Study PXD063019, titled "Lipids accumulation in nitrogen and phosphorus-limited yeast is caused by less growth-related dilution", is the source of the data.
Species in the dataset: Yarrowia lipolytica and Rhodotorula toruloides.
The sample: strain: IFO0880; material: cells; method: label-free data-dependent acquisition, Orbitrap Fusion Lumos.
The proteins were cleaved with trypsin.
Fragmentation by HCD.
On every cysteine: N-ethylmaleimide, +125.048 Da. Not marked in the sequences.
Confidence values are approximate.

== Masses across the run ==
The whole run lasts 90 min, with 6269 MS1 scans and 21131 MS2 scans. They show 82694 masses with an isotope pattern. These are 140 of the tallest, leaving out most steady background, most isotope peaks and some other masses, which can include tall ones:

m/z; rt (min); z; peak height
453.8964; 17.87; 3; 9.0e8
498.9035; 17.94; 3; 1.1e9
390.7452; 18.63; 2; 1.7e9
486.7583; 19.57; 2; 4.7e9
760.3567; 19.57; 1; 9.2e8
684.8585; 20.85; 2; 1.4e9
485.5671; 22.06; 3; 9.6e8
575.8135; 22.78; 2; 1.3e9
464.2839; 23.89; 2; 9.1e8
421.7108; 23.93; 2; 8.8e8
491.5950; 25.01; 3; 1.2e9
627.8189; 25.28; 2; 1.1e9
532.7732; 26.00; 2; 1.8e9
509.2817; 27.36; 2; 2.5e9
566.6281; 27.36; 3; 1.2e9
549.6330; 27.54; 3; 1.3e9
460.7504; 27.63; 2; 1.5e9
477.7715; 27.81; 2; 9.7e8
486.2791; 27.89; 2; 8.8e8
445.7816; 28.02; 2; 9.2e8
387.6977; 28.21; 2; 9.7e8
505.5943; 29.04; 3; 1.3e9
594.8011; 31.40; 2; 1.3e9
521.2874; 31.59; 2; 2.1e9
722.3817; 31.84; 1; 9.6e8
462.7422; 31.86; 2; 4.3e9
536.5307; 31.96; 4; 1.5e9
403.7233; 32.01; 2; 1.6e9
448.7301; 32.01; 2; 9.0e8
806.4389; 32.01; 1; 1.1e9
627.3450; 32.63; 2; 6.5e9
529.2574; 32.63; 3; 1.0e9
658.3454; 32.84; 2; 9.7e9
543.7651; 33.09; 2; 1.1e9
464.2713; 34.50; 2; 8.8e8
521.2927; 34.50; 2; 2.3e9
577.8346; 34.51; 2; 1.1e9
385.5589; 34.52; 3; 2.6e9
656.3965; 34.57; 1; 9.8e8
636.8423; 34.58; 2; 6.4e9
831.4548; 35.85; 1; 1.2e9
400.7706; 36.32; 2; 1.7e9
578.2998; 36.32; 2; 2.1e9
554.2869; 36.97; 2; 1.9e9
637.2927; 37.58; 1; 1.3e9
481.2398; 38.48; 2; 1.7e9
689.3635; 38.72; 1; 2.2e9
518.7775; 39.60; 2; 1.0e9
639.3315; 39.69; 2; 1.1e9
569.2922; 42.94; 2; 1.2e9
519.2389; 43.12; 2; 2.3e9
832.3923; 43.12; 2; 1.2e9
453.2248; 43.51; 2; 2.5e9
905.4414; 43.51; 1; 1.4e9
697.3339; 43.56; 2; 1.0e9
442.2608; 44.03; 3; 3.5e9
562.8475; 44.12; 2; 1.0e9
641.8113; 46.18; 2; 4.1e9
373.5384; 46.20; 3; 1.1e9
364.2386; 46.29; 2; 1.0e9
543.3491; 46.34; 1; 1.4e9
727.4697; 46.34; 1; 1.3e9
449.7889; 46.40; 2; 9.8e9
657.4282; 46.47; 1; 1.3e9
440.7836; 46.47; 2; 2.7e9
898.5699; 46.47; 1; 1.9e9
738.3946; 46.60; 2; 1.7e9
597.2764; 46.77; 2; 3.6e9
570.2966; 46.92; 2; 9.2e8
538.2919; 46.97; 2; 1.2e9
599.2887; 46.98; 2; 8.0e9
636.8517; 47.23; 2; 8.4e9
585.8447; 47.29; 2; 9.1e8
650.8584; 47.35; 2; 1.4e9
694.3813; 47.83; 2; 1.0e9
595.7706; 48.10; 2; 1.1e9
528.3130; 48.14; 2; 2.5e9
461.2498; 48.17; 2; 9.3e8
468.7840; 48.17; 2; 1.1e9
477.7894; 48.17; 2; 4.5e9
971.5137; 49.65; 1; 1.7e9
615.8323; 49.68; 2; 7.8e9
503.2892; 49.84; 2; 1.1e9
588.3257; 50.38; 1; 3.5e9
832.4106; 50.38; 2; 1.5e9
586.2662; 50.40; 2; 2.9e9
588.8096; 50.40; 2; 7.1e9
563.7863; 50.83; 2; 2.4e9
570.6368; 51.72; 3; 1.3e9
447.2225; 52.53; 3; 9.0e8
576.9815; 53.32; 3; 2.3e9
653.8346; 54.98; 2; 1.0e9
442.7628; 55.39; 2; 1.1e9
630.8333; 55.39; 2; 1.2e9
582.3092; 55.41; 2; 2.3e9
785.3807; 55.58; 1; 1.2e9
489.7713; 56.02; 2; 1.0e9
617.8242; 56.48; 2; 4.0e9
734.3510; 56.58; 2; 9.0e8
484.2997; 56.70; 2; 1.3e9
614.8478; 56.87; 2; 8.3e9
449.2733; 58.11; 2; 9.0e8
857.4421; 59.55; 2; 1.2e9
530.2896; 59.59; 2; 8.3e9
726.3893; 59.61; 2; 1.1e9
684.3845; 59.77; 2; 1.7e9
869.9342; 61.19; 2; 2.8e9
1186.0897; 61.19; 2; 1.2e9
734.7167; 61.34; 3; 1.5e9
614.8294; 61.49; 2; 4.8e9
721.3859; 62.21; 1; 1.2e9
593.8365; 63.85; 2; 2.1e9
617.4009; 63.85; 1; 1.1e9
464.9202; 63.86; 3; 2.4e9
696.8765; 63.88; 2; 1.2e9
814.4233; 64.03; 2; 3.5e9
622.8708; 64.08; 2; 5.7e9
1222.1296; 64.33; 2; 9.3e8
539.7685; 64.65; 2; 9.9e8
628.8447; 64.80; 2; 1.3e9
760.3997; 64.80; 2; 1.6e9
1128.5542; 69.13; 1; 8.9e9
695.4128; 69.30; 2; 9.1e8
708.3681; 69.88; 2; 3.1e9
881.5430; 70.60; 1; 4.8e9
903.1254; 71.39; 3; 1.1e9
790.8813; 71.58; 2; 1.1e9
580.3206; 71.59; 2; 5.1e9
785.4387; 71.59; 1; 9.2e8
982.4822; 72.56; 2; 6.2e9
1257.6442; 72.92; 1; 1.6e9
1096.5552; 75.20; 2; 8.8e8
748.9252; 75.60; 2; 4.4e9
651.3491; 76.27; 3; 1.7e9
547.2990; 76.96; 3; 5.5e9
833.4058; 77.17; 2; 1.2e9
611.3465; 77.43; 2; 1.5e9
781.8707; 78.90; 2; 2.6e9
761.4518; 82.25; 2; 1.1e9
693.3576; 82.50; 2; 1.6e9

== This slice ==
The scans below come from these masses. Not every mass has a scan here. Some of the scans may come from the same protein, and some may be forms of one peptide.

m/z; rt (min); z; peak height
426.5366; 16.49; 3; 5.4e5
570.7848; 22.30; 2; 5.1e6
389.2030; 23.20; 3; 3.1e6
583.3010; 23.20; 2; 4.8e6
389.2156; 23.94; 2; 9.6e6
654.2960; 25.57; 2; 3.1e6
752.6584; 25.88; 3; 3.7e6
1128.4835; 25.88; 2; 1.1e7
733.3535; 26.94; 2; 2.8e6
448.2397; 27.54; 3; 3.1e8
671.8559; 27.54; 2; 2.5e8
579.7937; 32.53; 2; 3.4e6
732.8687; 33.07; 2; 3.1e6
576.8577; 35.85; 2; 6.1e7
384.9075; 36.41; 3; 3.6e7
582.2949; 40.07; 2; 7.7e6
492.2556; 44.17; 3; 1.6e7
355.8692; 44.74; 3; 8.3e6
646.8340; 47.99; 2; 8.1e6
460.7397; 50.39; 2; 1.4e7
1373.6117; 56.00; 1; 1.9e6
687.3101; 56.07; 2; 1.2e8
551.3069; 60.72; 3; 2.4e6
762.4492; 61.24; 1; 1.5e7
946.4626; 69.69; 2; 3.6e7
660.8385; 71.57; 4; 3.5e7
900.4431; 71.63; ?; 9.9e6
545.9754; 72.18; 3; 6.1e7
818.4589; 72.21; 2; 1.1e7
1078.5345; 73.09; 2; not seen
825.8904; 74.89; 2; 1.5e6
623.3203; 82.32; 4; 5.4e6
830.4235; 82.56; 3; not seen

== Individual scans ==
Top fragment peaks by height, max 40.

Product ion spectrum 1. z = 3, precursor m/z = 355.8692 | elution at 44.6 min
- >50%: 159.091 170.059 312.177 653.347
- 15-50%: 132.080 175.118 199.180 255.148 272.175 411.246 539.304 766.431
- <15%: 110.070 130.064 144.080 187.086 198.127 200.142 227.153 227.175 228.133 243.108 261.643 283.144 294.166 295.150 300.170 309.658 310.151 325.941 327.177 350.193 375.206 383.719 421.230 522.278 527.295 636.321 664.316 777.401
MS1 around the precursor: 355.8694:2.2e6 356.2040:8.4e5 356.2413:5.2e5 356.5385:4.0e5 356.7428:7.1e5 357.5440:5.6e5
Annotation:
110.07: imm(H)
159.09: imm(W)
175.12: y1+
199.18: internal-LL-CO
227.18: internal-LL
228.13: internal-LN
243.11: internal-NQ
261.64: y4-NH3++
272.18: a2+
294.17: y2-H2O+
295.15: y2-NH3+
300.17: b2+
312.18: y2+
327.18: y5++
350.19: precursor-NH3+++
375.21: y6-NH3++
383.72: y6++
411.25: y3+
522.28: y4-NH3+
527.30: b4+
539.30: y4+
636.32: y5-NH3+
653.35: y5+
766.43: y6+
Hits:
- WLLNQVHR	99%

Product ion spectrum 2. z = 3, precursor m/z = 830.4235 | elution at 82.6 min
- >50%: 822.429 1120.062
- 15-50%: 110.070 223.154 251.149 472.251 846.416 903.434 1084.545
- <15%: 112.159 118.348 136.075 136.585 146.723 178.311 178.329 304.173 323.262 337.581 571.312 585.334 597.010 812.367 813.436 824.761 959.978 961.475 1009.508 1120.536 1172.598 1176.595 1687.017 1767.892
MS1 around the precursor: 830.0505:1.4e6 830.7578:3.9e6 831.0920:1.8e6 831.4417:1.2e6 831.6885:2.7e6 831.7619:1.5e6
Annotation:
110.07: imm(H)
136.08: imm(Y)
223.15: a2+
251.15: b2+
304.17: b3-H2O+
472.25: y5+
571.31: y6+
813.44: y8+
822.43: y14++
824.76: precursor-NH3+++
846.42: b7+
903.43: b14++
959.98: b15++
961.48: y16++
1009.51: b16++
1084.55: y18++
1120.06: y19++
1176.60: y20++
Hits:
- HIAFVYDPDRYWIEIVPNGGK	90%

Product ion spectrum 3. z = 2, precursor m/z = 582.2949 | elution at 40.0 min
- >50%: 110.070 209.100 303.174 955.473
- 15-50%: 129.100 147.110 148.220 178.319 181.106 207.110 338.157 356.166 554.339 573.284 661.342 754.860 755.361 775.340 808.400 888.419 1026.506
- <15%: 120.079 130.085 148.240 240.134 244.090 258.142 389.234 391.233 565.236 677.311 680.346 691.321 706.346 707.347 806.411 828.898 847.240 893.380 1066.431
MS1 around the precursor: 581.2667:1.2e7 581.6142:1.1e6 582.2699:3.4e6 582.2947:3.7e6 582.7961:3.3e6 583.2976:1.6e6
Annotation:
110.07: imm(H)
120.08: imm(F)
129.10: y1-H2O+
130.09: y1-NH3+
147.11: y1+
181.11: a2+
209.10: b2+
258.14: y2-H2O+
338.16: b3-H2O+
356.17: b3+
389.23: y3+
573.28: precursor-H2O++
661.34: y6+
775.34: b7+
808.40: y7+
888.42: b8+
955.47: y8+
1026.51: y9+
Hits:
- HAFFSGQLEK	99%

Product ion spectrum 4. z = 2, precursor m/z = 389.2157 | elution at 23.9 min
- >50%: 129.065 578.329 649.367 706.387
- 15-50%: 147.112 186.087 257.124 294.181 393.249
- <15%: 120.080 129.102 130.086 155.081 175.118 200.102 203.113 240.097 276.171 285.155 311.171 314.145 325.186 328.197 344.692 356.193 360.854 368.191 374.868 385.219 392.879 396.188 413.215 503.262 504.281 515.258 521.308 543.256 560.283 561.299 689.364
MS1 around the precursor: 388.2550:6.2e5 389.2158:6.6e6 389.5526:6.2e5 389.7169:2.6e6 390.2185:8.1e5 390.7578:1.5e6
Annotation:
120.08: imm(F)
129.07: b2+
129.10: y1-H2O+
130.09: y1-NH3+
147.11: y1+
186.09: internal-GQ
200.10: b3+
257.12: b4+
276.17: y2-H2O+
285.16: internal-GQV
294.18: y2+
314.15: internal-GAGQ
325.19: y6++
356.19: internal-AGQV
393.25: y3+
504.28: y4-NH3+
521.31: y4+
561.30: y5-NH3+
578.33: y5+
649.37: y6+
689.36: y7-NH3+
706.39: y7+
Hits:
- AGAGQVFK	99%

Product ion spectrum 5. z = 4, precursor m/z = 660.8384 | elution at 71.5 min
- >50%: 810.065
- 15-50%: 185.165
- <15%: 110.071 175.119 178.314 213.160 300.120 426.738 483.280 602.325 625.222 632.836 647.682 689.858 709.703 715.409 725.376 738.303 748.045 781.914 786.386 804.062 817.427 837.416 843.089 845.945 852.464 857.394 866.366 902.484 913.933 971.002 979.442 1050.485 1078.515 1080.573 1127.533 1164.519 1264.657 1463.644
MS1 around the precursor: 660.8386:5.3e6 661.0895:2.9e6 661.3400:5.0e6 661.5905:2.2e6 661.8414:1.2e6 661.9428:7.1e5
Annotation:
110.07: imm(H)
175.12: y1+
185.17: a2+
213.16: b2+
300.12: internal-PSD
426.74: y7++
483.28: y8++
602.33: y5+
632.84: y11++
647.68: y18+++
689.86: y12++
709.70: y20+++
715.41: y6+
725.38: y13++
748.05: y21+++
781.91: y14++
786.39: y22+++
810.07: y23+++
843.09: y24+++
845.95: y16++
852.46: y7+
902.48: y17++
1078.52: b11+
1080.57: y9+
1264.66: y11+
Hits:
- LVADDADHLGALANPSDIHLAQLDR	99%

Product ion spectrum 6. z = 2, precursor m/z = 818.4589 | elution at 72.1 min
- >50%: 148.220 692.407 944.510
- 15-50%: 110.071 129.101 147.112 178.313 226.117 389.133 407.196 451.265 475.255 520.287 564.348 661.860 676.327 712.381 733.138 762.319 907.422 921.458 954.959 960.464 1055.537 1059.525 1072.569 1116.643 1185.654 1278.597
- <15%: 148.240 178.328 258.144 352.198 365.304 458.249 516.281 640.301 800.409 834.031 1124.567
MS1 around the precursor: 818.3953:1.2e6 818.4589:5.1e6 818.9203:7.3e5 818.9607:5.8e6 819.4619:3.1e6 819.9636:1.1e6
Annotation:
110.07: imm(H)
129.10: y1-H2O+
147.11: y1+
226.12: internal-QP
258.14: y2-H2O+
352.20: internal-LTH
407.20: y3+
451.27: b4+
564.35: b5+
661.86: y11++
692.41: b6+
712.38: y12++
944.51: y8+
1055.54: y9-NH3+
1072.57: y9+
1116.64: b10+
1185.65: y10+
Hits:
- VLTHLQPVLDIMEK	99%

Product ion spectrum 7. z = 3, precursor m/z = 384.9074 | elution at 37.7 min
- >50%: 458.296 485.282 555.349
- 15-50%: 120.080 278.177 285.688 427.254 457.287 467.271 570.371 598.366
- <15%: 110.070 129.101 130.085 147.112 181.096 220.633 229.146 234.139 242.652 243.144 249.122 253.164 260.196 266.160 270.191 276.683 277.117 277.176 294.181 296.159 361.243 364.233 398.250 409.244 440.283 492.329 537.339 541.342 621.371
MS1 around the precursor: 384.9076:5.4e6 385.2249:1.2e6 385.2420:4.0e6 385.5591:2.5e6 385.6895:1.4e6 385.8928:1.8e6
Annotation:
129.10: y1-H2O+
130.09: y1-NH3+
147.11: y1+
234.14: b4-H2O++
243.14: b4++
253.16: b2-NH3+
260.20: y2+
270.19: b2+
278.18: y5++
296.16: internal-PPT
361.24: y3+
398.25: b3+
409.24: internal-LPPT
440.28: y4-H2O+
457.29: a4+
458.30: y4+
467.27: b4-H2O+
485.28: b4+
537.34: y5-H2O+
555.35: y5+
570.37: a5+
598.37: b5+
Hits:
- LRQSLPPTLK	99%

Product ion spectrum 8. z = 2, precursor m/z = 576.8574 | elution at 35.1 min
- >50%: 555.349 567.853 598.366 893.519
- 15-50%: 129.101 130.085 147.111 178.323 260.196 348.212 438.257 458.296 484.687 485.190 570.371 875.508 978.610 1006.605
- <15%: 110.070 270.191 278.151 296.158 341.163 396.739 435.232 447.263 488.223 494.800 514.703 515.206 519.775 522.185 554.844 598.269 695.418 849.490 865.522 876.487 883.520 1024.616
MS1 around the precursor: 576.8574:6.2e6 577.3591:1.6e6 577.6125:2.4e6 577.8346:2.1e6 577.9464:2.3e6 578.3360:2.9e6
The same neutral mass as scan 7, at another charge, but 3 min earlier. Shared peaks include that scan's b2+, b5+, y1+, y2+, y4+ and y5+.
Annotation:
129.10: y1-H2O+
130.09: y1-NH3+
147.11: y1+
260.20: y2+
270.19: b2+
278.15: internal-PPT-H2O
296.16: internal-PPT
348.21: b6++
396.74: b7++
438.26: b8-H2O++
447.26: b8++
458.30: y4+
494.80: b9-H2O++
555.35: y5+
567.85: precursor-H2O++
570.37: a5+
598.37: b5+
695.42: b6+
865.52: a8+
875.51: b8-H2O+
876.49: b8-NH3+
883.52: y8+
893.52: b8+
978.61: a9+
1006.61: b9+
Hits:
- LRQSLPPTLK	99%

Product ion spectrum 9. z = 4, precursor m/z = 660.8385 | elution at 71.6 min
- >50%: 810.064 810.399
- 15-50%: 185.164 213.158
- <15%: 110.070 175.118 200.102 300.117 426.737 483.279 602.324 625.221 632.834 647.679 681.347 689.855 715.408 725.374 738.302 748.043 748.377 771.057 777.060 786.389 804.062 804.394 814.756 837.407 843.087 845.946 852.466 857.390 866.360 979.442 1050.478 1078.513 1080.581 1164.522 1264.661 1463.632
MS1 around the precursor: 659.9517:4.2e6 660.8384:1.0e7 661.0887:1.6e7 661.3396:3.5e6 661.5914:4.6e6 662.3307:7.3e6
Same precursor as scan 5 and at about the same time. The peaks in common include that scan's y12++, y13++, y16++, y18+++, y21+++, y22+++, y23+++ and y24+++.
Annotation:
110.07: imm(H)
175.12: y1+
185.16: a2+
200.10: internal-AQ
213.16: b2+
300.12: internal-PSD
426.74: y7++
483.28: y8++
602.32: y5+
632.83: y11++
647.68: y18+++
681.35: y12-NH3++
689.86: y12++
715.41: y6+
725.37: y13++
748.04: y21+++
748.38: y21+++ 13C
786.39: y22+++
810.06: y23+++
810.40: y23+++ 13C
843.09: y24+++
845.95: y16++
852.47: y7+
1078.51: b11+
1080.58: y9+
1264.66: y11+
Hits:
- LVADDADHLGALANPSDIHLAQLDR	99%

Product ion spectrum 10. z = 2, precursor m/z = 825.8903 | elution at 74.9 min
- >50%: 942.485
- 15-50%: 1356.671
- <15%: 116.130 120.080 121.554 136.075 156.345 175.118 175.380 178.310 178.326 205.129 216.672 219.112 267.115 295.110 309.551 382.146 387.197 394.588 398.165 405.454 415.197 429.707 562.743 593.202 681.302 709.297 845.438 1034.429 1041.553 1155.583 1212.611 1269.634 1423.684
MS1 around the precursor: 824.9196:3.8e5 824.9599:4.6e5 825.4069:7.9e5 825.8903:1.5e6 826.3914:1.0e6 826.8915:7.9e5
Annotation:
120.08: imm(F)
136.08: imm(Y)
175.12: y1+
267.12: a2+
295.11: b2+
382.15: b3+
593.20: b6-NH3+
681.30: a7+
709.30: b7+
845.44: y6+
942.49: y7+
1041.55: y8+
1155.58: y9+
1212.61: y10+
1269.63: y11+
1356.67: y12+
Hits:
- YMSGGNVPCPVVFR	99%

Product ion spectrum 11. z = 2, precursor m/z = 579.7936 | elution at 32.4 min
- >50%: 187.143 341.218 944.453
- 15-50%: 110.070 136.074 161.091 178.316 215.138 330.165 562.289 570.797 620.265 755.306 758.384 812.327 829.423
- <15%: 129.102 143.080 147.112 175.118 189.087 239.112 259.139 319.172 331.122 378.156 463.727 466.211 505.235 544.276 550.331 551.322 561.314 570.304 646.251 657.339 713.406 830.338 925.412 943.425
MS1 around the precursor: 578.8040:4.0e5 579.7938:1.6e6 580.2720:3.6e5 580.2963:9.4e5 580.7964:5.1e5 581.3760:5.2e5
Annotation:
129.10: y1-H2O+
147.11: y1+
187.14: a2+
215.14: b2+
330.17: b3+
341.22: y3+
463.73: y9-H2O++
657.34: y6+
758.38: y7+
829.42: y8+
944.45: y9+
Hits:
- TLDATGQMPPK	99%

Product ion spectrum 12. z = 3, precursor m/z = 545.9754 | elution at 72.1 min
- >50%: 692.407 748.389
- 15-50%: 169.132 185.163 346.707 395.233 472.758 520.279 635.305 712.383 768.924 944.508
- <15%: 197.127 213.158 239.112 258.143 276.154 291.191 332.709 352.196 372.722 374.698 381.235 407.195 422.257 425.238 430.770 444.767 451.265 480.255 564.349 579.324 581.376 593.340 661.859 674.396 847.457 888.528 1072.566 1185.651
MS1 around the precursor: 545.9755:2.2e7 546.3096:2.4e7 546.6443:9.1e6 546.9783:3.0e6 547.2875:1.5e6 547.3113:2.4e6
The same neutral mass as scan 6, at another charge and at about the same time. The peaks in common include that scan's b5+, b6+, y3+, y8+, y9+, y10+, y11++ and y12++.
Annotation:
169.13: internal-PV-CO
185.16: a2+
197.13: internal-PV
213.16: b2+
239.11: internal-TH
258.14: y2-H2O+
276.15: y2+
346.71: b6++
352.20: internal-LTH
374.70: y6++
395.23: b7++
407.20: y3+
425.24: internal-PVLD
444.77: b8++
451.27: b4+
472.76: y8++
480.26: internal-THLQ
520.28: y4+
564.35: b5+
635.31: y5+
661.86: y11++
674.40: b6-H2O+
692.41: b6+
712.38: y12++
748.39: y6+
768.92: y13++
847.46: y7+
888.53: b8+
944.51: y8+
1072.57: y9+
1185.65: y10+
Hits:
- VLTHLQPVLDIMEK	99%

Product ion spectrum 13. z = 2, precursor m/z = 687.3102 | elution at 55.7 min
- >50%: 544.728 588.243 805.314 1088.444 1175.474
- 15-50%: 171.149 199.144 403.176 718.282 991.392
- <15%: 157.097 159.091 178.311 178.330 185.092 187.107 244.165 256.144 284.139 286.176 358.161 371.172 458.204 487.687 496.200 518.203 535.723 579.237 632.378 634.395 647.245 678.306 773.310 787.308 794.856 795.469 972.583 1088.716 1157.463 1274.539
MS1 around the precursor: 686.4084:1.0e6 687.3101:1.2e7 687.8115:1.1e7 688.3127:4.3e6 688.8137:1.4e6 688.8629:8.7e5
Annotation:
157.10: internal-SP-CO
159.09: imm(W)
171.15: a2+
185.09: internal-SP
187.11: internal-VS
199.14: b2+
256.14: internal-PW-CO
284.14: internal-PW
286.18: b3+
371.17: internal-SPW
403.18: y2+
458.20: internal-SPWS
487.69: y7-NH3++
496.20: y7++
518.20: y3+
535.72: y8-H2O++
544.73: y8++
579.24: y9-H2O++
588.24: y9++
647.25: y4+
678.31: precursor-H2O++
718.28: y5+
787.31: y6-H2O+
805.31: y6+
991.39: y7+
1088.44: y8+
1157.46: y9-H2O+
1175.47: y9+
1274.54: y10+
Hits:
- VVSPWSAEDCR	99%

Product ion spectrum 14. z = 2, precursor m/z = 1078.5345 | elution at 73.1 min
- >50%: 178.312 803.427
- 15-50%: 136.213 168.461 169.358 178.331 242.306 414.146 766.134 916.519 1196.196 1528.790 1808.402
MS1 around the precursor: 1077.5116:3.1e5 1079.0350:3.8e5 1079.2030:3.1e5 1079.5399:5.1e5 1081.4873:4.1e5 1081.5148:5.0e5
Annotation:
414.15: b3+
803.43: y8+
916.52: y9+
1528.79: y15+
Hits:
- CANLTNAQDLAIAENAALSK	60%

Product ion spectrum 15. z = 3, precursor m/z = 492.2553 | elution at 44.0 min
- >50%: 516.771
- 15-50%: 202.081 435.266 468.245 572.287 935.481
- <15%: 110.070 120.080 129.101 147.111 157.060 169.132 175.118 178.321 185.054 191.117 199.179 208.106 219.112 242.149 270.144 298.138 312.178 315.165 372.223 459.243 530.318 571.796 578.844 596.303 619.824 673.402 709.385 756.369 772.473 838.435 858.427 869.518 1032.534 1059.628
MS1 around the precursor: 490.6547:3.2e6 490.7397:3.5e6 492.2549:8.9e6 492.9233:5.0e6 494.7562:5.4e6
Annotation:
110.07: imm(H)
120.08: imm(F)
175.12: y1+
185.05: b2-NH3+
202.08: b2+
242.15: internal-LQ
298.14: b3-NH3+
312.18: y2+
315.17: b3+
459.24: y3+
468.25: y7++
516.77: y8++
571.80: y9-H2O++
572.29: y9-NH3++
596.30: y4+
709.39: y5+
838.44: y6+
935.48: y7+
1032.53: y8+
Hits:
- SNLQPPELHFHR	99%

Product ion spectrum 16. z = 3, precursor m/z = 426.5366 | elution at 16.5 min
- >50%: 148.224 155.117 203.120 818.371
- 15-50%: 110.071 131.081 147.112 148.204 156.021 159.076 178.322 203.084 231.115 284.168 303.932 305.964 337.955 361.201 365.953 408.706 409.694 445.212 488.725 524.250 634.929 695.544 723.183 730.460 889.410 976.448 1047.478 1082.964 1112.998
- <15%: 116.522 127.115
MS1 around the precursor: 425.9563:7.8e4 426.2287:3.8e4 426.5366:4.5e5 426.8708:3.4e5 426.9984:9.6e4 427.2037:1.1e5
Annotation:
110.07: imm(H)
131.08: internal-AS-CO
147.11: y1+
159.08: internal-AS
203.08: internal-MA
203.12: a2+
231.12: b2+
284.17: y2+
409.69: y7++
445.21: y8++
488.73: y9++
524.25: y10++
818.37: y7+
889.41: y8+
976.45: y9+
1047.48: y10+
Hits:
- VMASAGQEGYHK	98%

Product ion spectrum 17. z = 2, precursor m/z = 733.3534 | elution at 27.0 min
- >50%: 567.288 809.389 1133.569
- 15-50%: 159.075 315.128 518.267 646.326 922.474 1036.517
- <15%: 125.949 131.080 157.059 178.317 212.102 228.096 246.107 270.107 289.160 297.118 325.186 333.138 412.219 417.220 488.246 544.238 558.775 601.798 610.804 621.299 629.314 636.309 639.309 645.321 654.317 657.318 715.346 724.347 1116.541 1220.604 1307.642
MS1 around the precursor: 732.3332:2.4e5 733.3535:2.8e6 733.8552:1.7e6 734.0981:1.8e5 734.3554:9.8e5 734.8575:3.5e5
Annotation:
131.08: a2+
159.08: b2+
212.10: internal-PN
228.10: b3-H2O+
246.11: b3+
289.16: y3+
315.13: b4-H2O+
325.19: internal-PNI
333.14: b4+
412.22: internal-SPNI
417.22: y4+
518.27: y5+
544.24: b6+
558.78: y10-NH3++
567.29: y10++
601.80: y11-H2O++
610.80: y11++
639.31: b7-H2O+
645.32: y12-H2O++
646.33: y6+
654.32: y12++
657.32: b7+
724.35: precursor-H2O++
809.39: y7+
922.47: y8+
1036.52: y9+
1116.54: y10-NH3+
1133.57: y10+
1220.60: y11+
1307.64: y12+
Hits:
- SASSPNIYQTQGGR	99%

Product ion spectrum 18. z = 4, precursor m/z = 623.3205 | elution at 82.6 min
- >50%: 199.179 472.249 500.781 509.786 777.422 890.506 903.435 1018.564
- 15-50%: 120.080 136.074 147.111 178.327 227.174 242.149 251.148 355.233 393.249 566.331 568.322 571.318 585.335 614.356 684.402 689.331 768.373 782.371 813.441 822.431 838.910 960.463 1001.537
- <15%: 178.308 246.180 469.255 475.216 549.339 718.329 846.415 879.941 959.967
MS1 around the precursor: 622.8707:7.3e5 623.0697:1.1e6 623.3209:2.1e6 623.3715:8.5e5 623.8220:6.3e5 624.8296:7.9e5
Annotation:
120.08: imm(F)
136.07: imm(Y)
147.11: y1+
251.15: b2+
469.26: b4+
472.25: y5+
475.22: internal-VYDP
568.32: b5+
571.32: y6+
684.40: y7+
689.33: b11++
718.33: internal-PDRYW
782.37: b12++
813.44: y8+
822.43: y14++
838.91: b13++
846.42: b7+
879.94: y15++
903.44: b14++
959.97: b15++
960.46: b15++ 13C
Hits:
- HIAFVYDPDRYWIEIVPNGGK as its M+1 isotope	99%

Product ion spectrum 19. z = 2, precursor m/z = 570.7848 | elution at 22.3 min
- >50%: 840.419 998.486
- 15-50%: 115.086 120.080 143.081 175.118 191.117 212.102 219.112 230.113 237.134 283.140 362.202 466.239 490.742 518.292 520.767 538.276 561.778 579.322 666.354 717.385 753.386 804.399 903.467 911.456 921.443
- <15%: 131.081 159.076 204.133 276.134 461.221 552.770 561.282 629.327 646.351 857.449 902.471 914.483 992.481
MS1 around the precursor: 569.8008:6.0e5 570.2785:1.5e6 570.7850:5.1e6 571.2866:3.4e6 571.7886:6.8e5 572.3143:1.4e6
Annotation:
115.09: a2+
131.08: internal-AS-CO
143.08: b2+
159.08: internal-AS
175.12: y1+
212.10: b3-H2O+
230.11: b3+
283.14: b4-H2O+
466.24: y3+
490.74: y9-H2O++
561.78: precursor-H2O++
579.32: y4+
666.35: y5+
753.39: y6+
840.42: y7+
911.46: y8+
998.49: y9+
Hits:
- AASASSSIYQR	99%
Another precursor seems to contribute: FAGM(+15.99)AQGVGTGK (2+), giving y2+ 204.13, b2+ 219.11, b3+ 276.13, y4+ 362.20, y6+ 518.29, y7+ 646.35, y8+ 717.39, y10+ 921.44, y11+ 992.48

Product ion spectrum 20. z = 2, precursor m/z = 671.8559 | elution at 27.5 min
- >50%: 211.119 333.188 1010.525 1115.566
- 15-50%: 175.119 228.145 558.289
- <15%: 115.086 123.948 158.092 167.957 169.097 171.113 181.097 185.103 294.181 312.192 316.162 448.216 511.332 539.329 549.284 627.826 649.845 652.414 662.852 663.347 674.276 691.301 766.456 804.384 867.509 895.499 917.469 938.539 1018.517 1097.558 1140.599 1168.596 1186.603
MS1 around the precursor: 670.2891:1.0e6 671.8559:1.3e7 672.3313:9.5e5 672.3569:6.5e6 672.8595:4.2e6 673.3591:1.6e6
Annotation:
158.09: y1-NH3+
175.12: y1+
211.12: b2-NH3+
228.15: b2+
294.18: internal-PTL-H2O
312.19: internal-PTL
316.16: y3-NH3+
333.19: y3+
448.22: y4+
511.33: a5+
539.33: b5+
549.28: b10++
558.29: y10++
627.83: y11-NH3++
652.41: b6+
662.85: precursor-H2O++
663.35: precursor-NH3++
674.28: y6-NH3+
691.30: y6+
766.46: b7+
804.38: y7+
867.51: a8+
895.50: b8+
917.47: y8+
1010.53: b9+
1018.52: y9+
1097.56: b10+
1115.57: y10+
1140.60: a11+
1168.60: b11+
Hits:
- ARPTLINEDSAR	99%

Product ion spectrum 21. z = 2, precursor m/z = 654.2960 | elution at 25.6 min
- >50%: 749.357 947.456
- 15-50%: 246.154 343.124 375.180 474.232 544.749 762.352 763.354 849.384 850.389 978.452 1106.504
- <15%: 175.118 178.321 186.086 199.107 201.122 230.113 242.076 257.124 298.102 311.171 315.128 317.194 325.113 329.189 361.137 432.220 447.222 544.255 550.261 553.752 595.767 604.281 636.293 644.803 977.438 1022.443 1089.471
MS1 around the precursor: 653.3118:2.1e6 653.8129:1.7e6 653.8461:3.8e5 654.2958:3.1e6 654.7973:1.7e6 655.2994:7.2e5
Annotation:
175.12: y1+
199.11: internal-TP
242.08: b3-H2O+
246.15: y2+
343.12: b4-H2O+
361.14: b4+
375.18: y7++
474.23: y9++
749.36: y7+
850.39: y8+
947.46: y9+
Hits:
- GDSTPTPAYGDAR	90%
Another precursor seems to contribute: VTQQSGSWDAAR (2+), giving b2+ 201.12, y3+ 317.19, y4+ 432.22, y7+ 762.35, y8+ 849.38, y9+ 977.44

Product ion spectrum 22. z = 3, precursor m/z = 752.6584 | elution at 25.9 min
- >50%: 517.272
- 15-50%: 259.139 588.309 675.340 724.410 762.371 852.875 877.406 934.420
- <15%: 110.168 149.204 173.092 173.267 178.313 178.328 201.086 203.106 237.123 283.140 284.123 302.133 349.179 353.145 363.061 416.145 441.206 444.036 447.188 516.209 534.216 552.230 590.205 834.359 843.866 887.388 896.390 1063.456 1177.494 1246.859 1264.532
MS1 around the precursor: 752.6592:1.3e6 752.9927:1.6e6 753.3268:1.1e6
Annotation:
173.09: a2+
201.09: b2+
259.14: y5++
283.14: internal-PAN
284.12: b3-H2O+
302.13: b3+
349.18: y3+
441.21: internal-PANAS
447.19: b4-H2O+
517.27: y5+
534.22: b5-H2O+
552.23: b5+
588.31: y6+
675.34: y7+
762.37: y8+
834.36: b8+
843.87: y19-H2O++
852.88: y19++
877.41: y9+
887.39: b9-H2O+
896.39: y20++
934.42: y10+
1063.46: y11+
1177.49: y13+
1264.53: y14+
Hits:
- AETYSPANASSGGEGDSSAPASSR	99%

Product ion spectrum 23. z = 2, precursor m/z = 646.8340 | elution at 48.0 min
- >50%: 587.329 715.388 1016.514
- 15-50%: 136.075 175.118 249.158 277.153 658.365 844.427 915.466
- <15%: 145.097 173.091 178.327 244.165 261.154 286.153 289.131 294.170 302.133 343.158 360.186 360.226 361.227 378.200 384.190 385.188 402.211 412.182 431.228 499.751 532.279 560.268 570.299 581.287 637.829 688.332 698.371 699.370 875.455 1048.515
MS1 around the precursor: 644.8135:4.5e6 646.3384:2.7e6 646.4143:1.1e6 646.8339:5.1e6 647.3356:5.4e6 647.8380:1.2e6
Annotation:
136.08: imm(Y)
145.10: internal-TA-CO
173.09: internal-TA
175.12: y1+
249.16: a2+
277.15: b2+
302.13: internal-TAE
360.19: b3-H2O+
378.20: b3+
431.23: b4-H2O+
499.75: y10-H2O++
560.27: b5-H2O+
570.30: y5-NH3+
581.29: y11-H2O++
587.33: y5+
637.83: precursor-H2O++
658.37: y6+
688.33: b7-H2O+
715.39: y7+
844.43: y8+
915.47: y9+
1016.51: y10+
Hits:
- LYTAEGAPPAFR	99%

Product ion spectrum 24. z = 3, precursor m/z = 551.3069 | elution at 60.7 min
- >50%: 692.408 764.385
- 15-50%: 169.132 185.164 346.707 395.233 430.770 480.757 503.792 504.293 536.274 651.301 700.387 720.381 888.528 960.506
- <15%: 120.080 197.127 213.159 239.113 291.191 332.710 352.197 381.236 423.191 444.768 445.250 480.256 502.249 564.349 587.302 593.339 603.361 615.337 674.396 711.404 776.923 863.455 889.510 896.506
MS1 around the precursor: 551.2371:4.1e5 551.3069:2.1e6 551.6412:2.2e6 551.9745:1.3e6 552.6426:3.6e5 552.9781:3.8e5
Relative to scan 12, this peptide measures about 15.99 Da heavier. Recurring here: that scan's b2+, b5+, b6+, b6++, b7++, b8+ and b8++. Moved by the same mass: scan 12's y3+ to 423.19, y4+ to 536.27, y5+ to 651.30, y6+ to 764.39, y7+ to 863.46.
Annotation:
169.13: internal-PV-CO
185.16: a2+
197.13: internal-PV
213.16: b2+
239.11: internal-TH
346.71: b6++
352.20: internal-LTH
395.23: b7++
423.19: y3+
444.77: b8++
480.26: internal-THLQ
480.76: y8++
536.27: y4+
564.35: b5+
587.30: y5-CH4SO+
651.30: y5+
674.40: b6-H2O+
692.41: b6+
700.39: y6-CH4SO+
720.38: y12++
764.39: y6+
776.92: y13++
863.46: y7+
888.53: b8+
896.51: y8-CH4SO+
960.51: y8+
Hits:
- VLTHLQPVLDIM(+15.99)EK	99%

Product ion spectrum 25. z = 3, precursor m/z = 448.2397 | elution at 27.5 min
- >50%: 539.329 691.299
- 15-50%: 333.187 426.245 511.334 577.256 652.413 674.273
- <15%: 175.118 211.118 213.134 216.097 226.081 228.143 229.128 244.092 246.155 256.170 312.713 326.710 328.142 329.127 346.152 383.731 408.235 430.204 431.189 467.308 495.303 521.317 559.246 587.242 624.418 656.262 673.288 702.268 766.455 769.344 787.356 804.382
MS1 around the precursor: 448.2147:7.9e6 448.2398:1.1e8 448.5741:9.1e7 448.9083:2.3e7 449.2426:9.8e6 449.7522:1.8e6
Same neutral mass as scan 20, in a different charge state and at about the same time. The peaks in common include scan 20's b2+, b5+, b6+, b7+, y1+, y3+, y6+ and y7+.
Annotation:
175.12: y1+
211.12: b2-NH3+
216.10: y4-NH3++
226.08: internal-NE-H2O
228.14: b2+
229.13: y2-NH3+
244.09: internal-NE
246.16: y2+
326.71: b6++
333.19: y3+
346.15: y6++
383.73: b7++
408.24: b4-H2O+
426.25: b4+
430.20: y4-H2O+
431.19: y4-NH3+
511.33: a5+
521.32: b5-H2O+
539.33: b5+
559.25: y5-H2O+
577.26: y5+
624.42: a6+
652.41: b6+
673.29: y6-H2O+
674.27: y6-NH3+
691.30: y6+
766.46: b7+
787.36: y7-NH3+
804.38: y7+
Hits:
- ARPTLINEDSAR	99%

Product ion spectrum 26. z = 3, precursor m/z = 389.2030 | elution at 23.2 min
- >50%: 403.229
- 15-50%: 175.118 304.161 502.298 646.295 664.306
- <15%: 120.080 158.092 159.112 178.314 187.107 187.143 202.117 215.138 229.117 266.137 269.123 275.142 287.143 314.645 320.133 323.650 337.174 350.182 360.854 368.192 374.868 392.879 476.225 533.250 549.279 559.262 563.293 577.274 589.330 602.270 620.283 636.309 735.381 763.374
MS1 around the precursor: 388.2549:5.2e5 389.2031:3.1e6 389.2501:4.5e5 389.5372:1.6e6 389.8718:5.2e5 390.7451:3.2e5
Annotation:
120.08: imm(F)
158.09: y1-NH3+
159.11: internal-SV-CO
175.12: y1+
187.11: internal-SV
202.12: y3++
229.12: internal-VE
304.16: y2+
323.65: b6-H2O++
403.23: y3+
476.23: b4+
502.30: y4+
549.28: a5+
559.26: b5-H2O+
577.27: b5+
589.33: y5+
636.31: a6+
646.30: b6-H2O+
664.31: b6+
735.38: a7+
763.37: b7+
Hits:
- FRDGTSVVER	98%

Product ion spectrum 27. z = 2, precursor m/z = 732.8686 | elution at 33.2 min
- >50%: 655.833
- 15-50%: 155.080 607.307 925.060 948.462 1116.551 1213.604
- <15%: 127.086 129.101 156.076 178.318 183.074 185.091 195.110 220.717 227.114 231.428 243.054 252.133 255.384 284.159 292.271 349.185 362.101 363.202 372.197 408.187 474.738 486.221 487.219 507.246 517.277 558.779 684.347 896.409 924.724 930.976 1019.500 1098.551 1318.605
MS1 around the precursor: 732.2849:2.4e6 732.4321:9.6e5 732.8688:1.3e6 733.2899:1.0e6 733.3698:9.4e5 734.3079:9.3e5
Annotation:
127.09: a2+
129.10: y1-H2O+
155.08: b2+
185.09: internal-PS
195.11: internal-PP
252.13: b3+
349.19: b4+
363.20: internal-PPPA
474.74: y10++
507.25: y5+
517.28: b6+
558.78: y12++
607.31: y13++
655.83: y14++
684.35: y15++
948.46: y10+
1019.50: y11+
1098.55: b13-H2O+
1116.55: b13+
1213.60: y13+
1318.61: b15+
Hits:
- PGPPPAPSSGLGTSDK	99%

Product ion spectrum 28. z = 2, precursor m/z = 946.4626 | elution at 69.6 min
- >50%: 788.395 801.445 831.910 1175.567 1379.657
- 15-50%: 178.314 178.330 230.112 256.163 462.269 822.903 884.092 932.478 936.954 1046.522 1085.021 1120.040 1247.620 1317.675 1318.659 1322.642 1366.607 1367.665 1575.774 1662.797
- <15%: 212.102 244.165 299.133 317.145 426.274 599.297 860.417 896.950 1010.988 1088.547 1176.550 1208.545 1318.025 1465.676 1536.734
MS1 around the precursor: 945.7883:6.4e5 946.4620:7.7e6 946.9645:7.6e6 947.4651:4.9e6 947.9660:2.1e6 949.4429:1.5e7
Annotation:
212.10: b2-H2O+
230.11: b2+
299.13: b3-H2O+
317.15: b3+
462.27: y4+
788.40: y14++
801.45: y7+
822.90: y15-H2O++
831.91: y15++
932.48: y8+
1046.52: y9+
1175.57: y10+
1322.64: y11+
1379.66: y12+
1575.77: y14+
1662.80: y15+
Hits:
- TQSPVGFENMPEISVTR	99%

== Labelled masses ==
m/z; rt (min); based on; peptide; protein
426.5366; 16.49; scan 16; VMASAGQEGYHK; rRNA adenine N(6)-methyltransferase (A0A0K3CQG8)
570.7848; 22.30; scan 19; AASASSSIYQR; CDC24 calponin (A0A0K3CT66)
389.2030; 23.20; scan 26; FRDGTSVVER; Structural maintenance of chromosomes protein (A0A0K3CJY7)
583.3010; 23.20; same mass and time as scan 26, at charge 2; FRDGTSVVER; Structural maintenance of chromosomes protein (A0A0K3CJY7)
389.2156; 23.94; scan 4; AGAGQVFK; Ribosomal protein L38e (A0A511KK78)
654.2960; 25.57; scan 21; GDSTPTPAYGDAR; FGENESH: predicted gene_6.12 protein (A0A0K3CBV4)
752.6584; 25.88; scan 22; AETYSPANASSGGEGDSSAPASSR; non-specific serine/threonine protein kinase (A0A0K3CGR2)
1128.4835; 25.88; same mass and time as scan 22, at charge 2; AETYSPANASSGGEGDSSAPASSR; non-specific serine/threonine protein kinase (A0A0K3CGR2)
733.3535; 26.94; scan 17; SASSPNIYQTQGGR; CDC24 calponin (A0A0K3CT66)
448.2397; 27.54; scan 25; ARPTLINEDSAR; rRNA adenine N(6)-methyltransferase (A0A0K3CQG8)
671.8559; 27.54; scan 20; ARPTLINEDSAR; rRNA adenine N(6)-methyltransferase (A0A0K3CQG8)
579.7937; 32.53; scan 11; TLDATGQMPPK; rRNA adenine N(6)-methyltransferase (A0A0K3CQG8)
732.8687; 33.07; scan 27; PGPPPAPSSGLGTSDK; non-specific serine/threonine protein kinase (A0A0K3CGR2)
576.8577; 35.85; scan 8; LRQSLPPTLK; Ribosomal protein L38e (A0A511KK78)
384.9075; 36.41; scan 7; LRQSLPPTLK; Ribosomal protein L38e (A0A511KK78)
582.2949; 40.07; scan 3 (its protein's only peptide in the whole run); HAFFSGQLEK; BY PROTMAP: gi|472582733|gb|EMS20404.1| WD repeat protein YBl104C-like protein [Rhodosporidium toruloides NP11] gi|647401987|emb|CDR48294.1| RHTO0S17e00584g1_1 [Rhodosporidium toruloides] (A0A0K3CPQ7) (rests on one peptide)
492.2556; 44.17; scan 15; SNLQPPELHFHR; rRNA adenine N(6)-methyltransferase (A0A0K3CQG8)
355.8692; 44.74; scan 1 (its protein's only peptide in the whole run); WLLNQVHR; Spindle pole body protein (A0A2T0ABF9) (rests on one peptide)
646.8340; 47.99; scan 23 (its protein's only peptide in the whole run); LYTAEGAPPAFR; Small ribosomal subunit protein mS33 (A0A0K3CH63) (rests on one peptide)
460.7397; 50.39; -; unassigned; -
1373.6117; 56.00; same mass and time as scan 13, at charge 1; VVSPWSAEDCR; Pyruvate dehydrogenase E1 component subunit beta (A0A061AJ92)
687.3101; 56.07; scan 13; VVSPWSAEDCR; Pyruvate dehydrogenase E1 component subunit beta (A0A061AJ92)
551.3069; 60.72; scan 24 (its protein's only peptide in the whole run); VLTHLQPVLDIM(+15.99)EK; RHTO0S06e04368g1_1 (A0A061B210) (rests on one peptide)
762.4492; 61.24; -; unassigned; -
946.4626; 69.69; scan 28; TQSPVGFENMPEISVTR; Structural maintenance of chromosomes protein (A0A0K3CJY7)
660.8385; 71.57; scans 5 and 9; LVADDADHLGALANPSDIHLAQLDR; FGENESH: predicted gene_6.12 protein (A0A0K3CBV4)
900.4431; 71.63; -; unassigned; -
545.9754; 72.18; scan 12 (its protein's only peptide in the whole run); VLTHLQPVLDIMEK; RHTO0S06e04368g1_1 (A0A061B210) (rests on one peptide)
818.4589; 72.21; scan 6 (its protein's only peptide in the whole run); VLTHLQPVLDIMEK; RHTO0S06e04368g1_1 (A0A061B210) (rests on one peptide)
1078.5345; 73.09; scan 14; CANLTNAQDLAIAENAALSK (uncertain); CDC24 calponin (A0A0K3CT66), if the peptide is right
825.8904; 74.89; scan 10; YMSGGNVPCPVVFR; Pyruvate dehydrogenase E1 component subunit beta (A0A061AJ92)
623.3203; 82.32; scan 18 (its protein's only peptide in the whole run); HIAFVYDPDRYWIEIVPNGGK as its M+1 isotope; lactoylglutathione lyase (A0A061AX78) (rests on one peptide)
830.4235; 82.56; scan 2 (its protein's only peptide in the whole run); HIAFVYDPDRYWIEIVPNGGK; lactoylglutathione lyase (A0A061AX78) (rests on one peptide)

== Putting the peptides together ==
- Scans 4, 7 and 8: 2 peptides of Ribosomal protein L38e (Rt10032_c12g4798, A0A511KK78). These scans cover residues 45-52 and 75-84 of its 96 residues.
- Scans 5, 9 and 21: 2 peptides of FGENESH: predicted gene_6.12 protein (FGENESH: predicted gene_6.12, A0A0K3CBV4). These scans cover residues 2-26 and 35-47 of its 640 residues.
- Scans 10 and 13: 2 peptides of Pyruvate dehydrogenase E1 component subunit beta (RHTO0S_02e11936g, A0A061AJ92). These scans cover residues 175-188 and 217-227 of its 404 residues.
- Scans 11, 15, 16, 20 and 25: 4 peptides of rRNA adenine N(6)-methyltransferase (FGENESH: predicted gene_16.130, A0A0K3CQG8). These scans cover residues 84-95, 244-255, 273-284 and 343-353 of its 392 residues.
- Scans 17 and 19: 2 peptides of CDC24 calponin (FGENESH: predicted gene_13.107, A0A0K3CT66). These scans cover residues 108-118 and 894-907 of its 1099 residues. Scan 14 may belong here too.
- Scans 22 and 27: 2 peptides of non-specific serine/threonine protein kinase (FGENESH: predicted gene_9.86, A0A0K3CGR2). These scans cover residues 35-58 and 763-778 of its 893 residues.
- Scans 26 and 28: 2 peptides of Structural maintenance of chromosomes protein (FGENESH: predicted gene_9.460, A0A0K3CJY7). These scans cover residues 89-105 and 1156-1165 of its 1205 residues.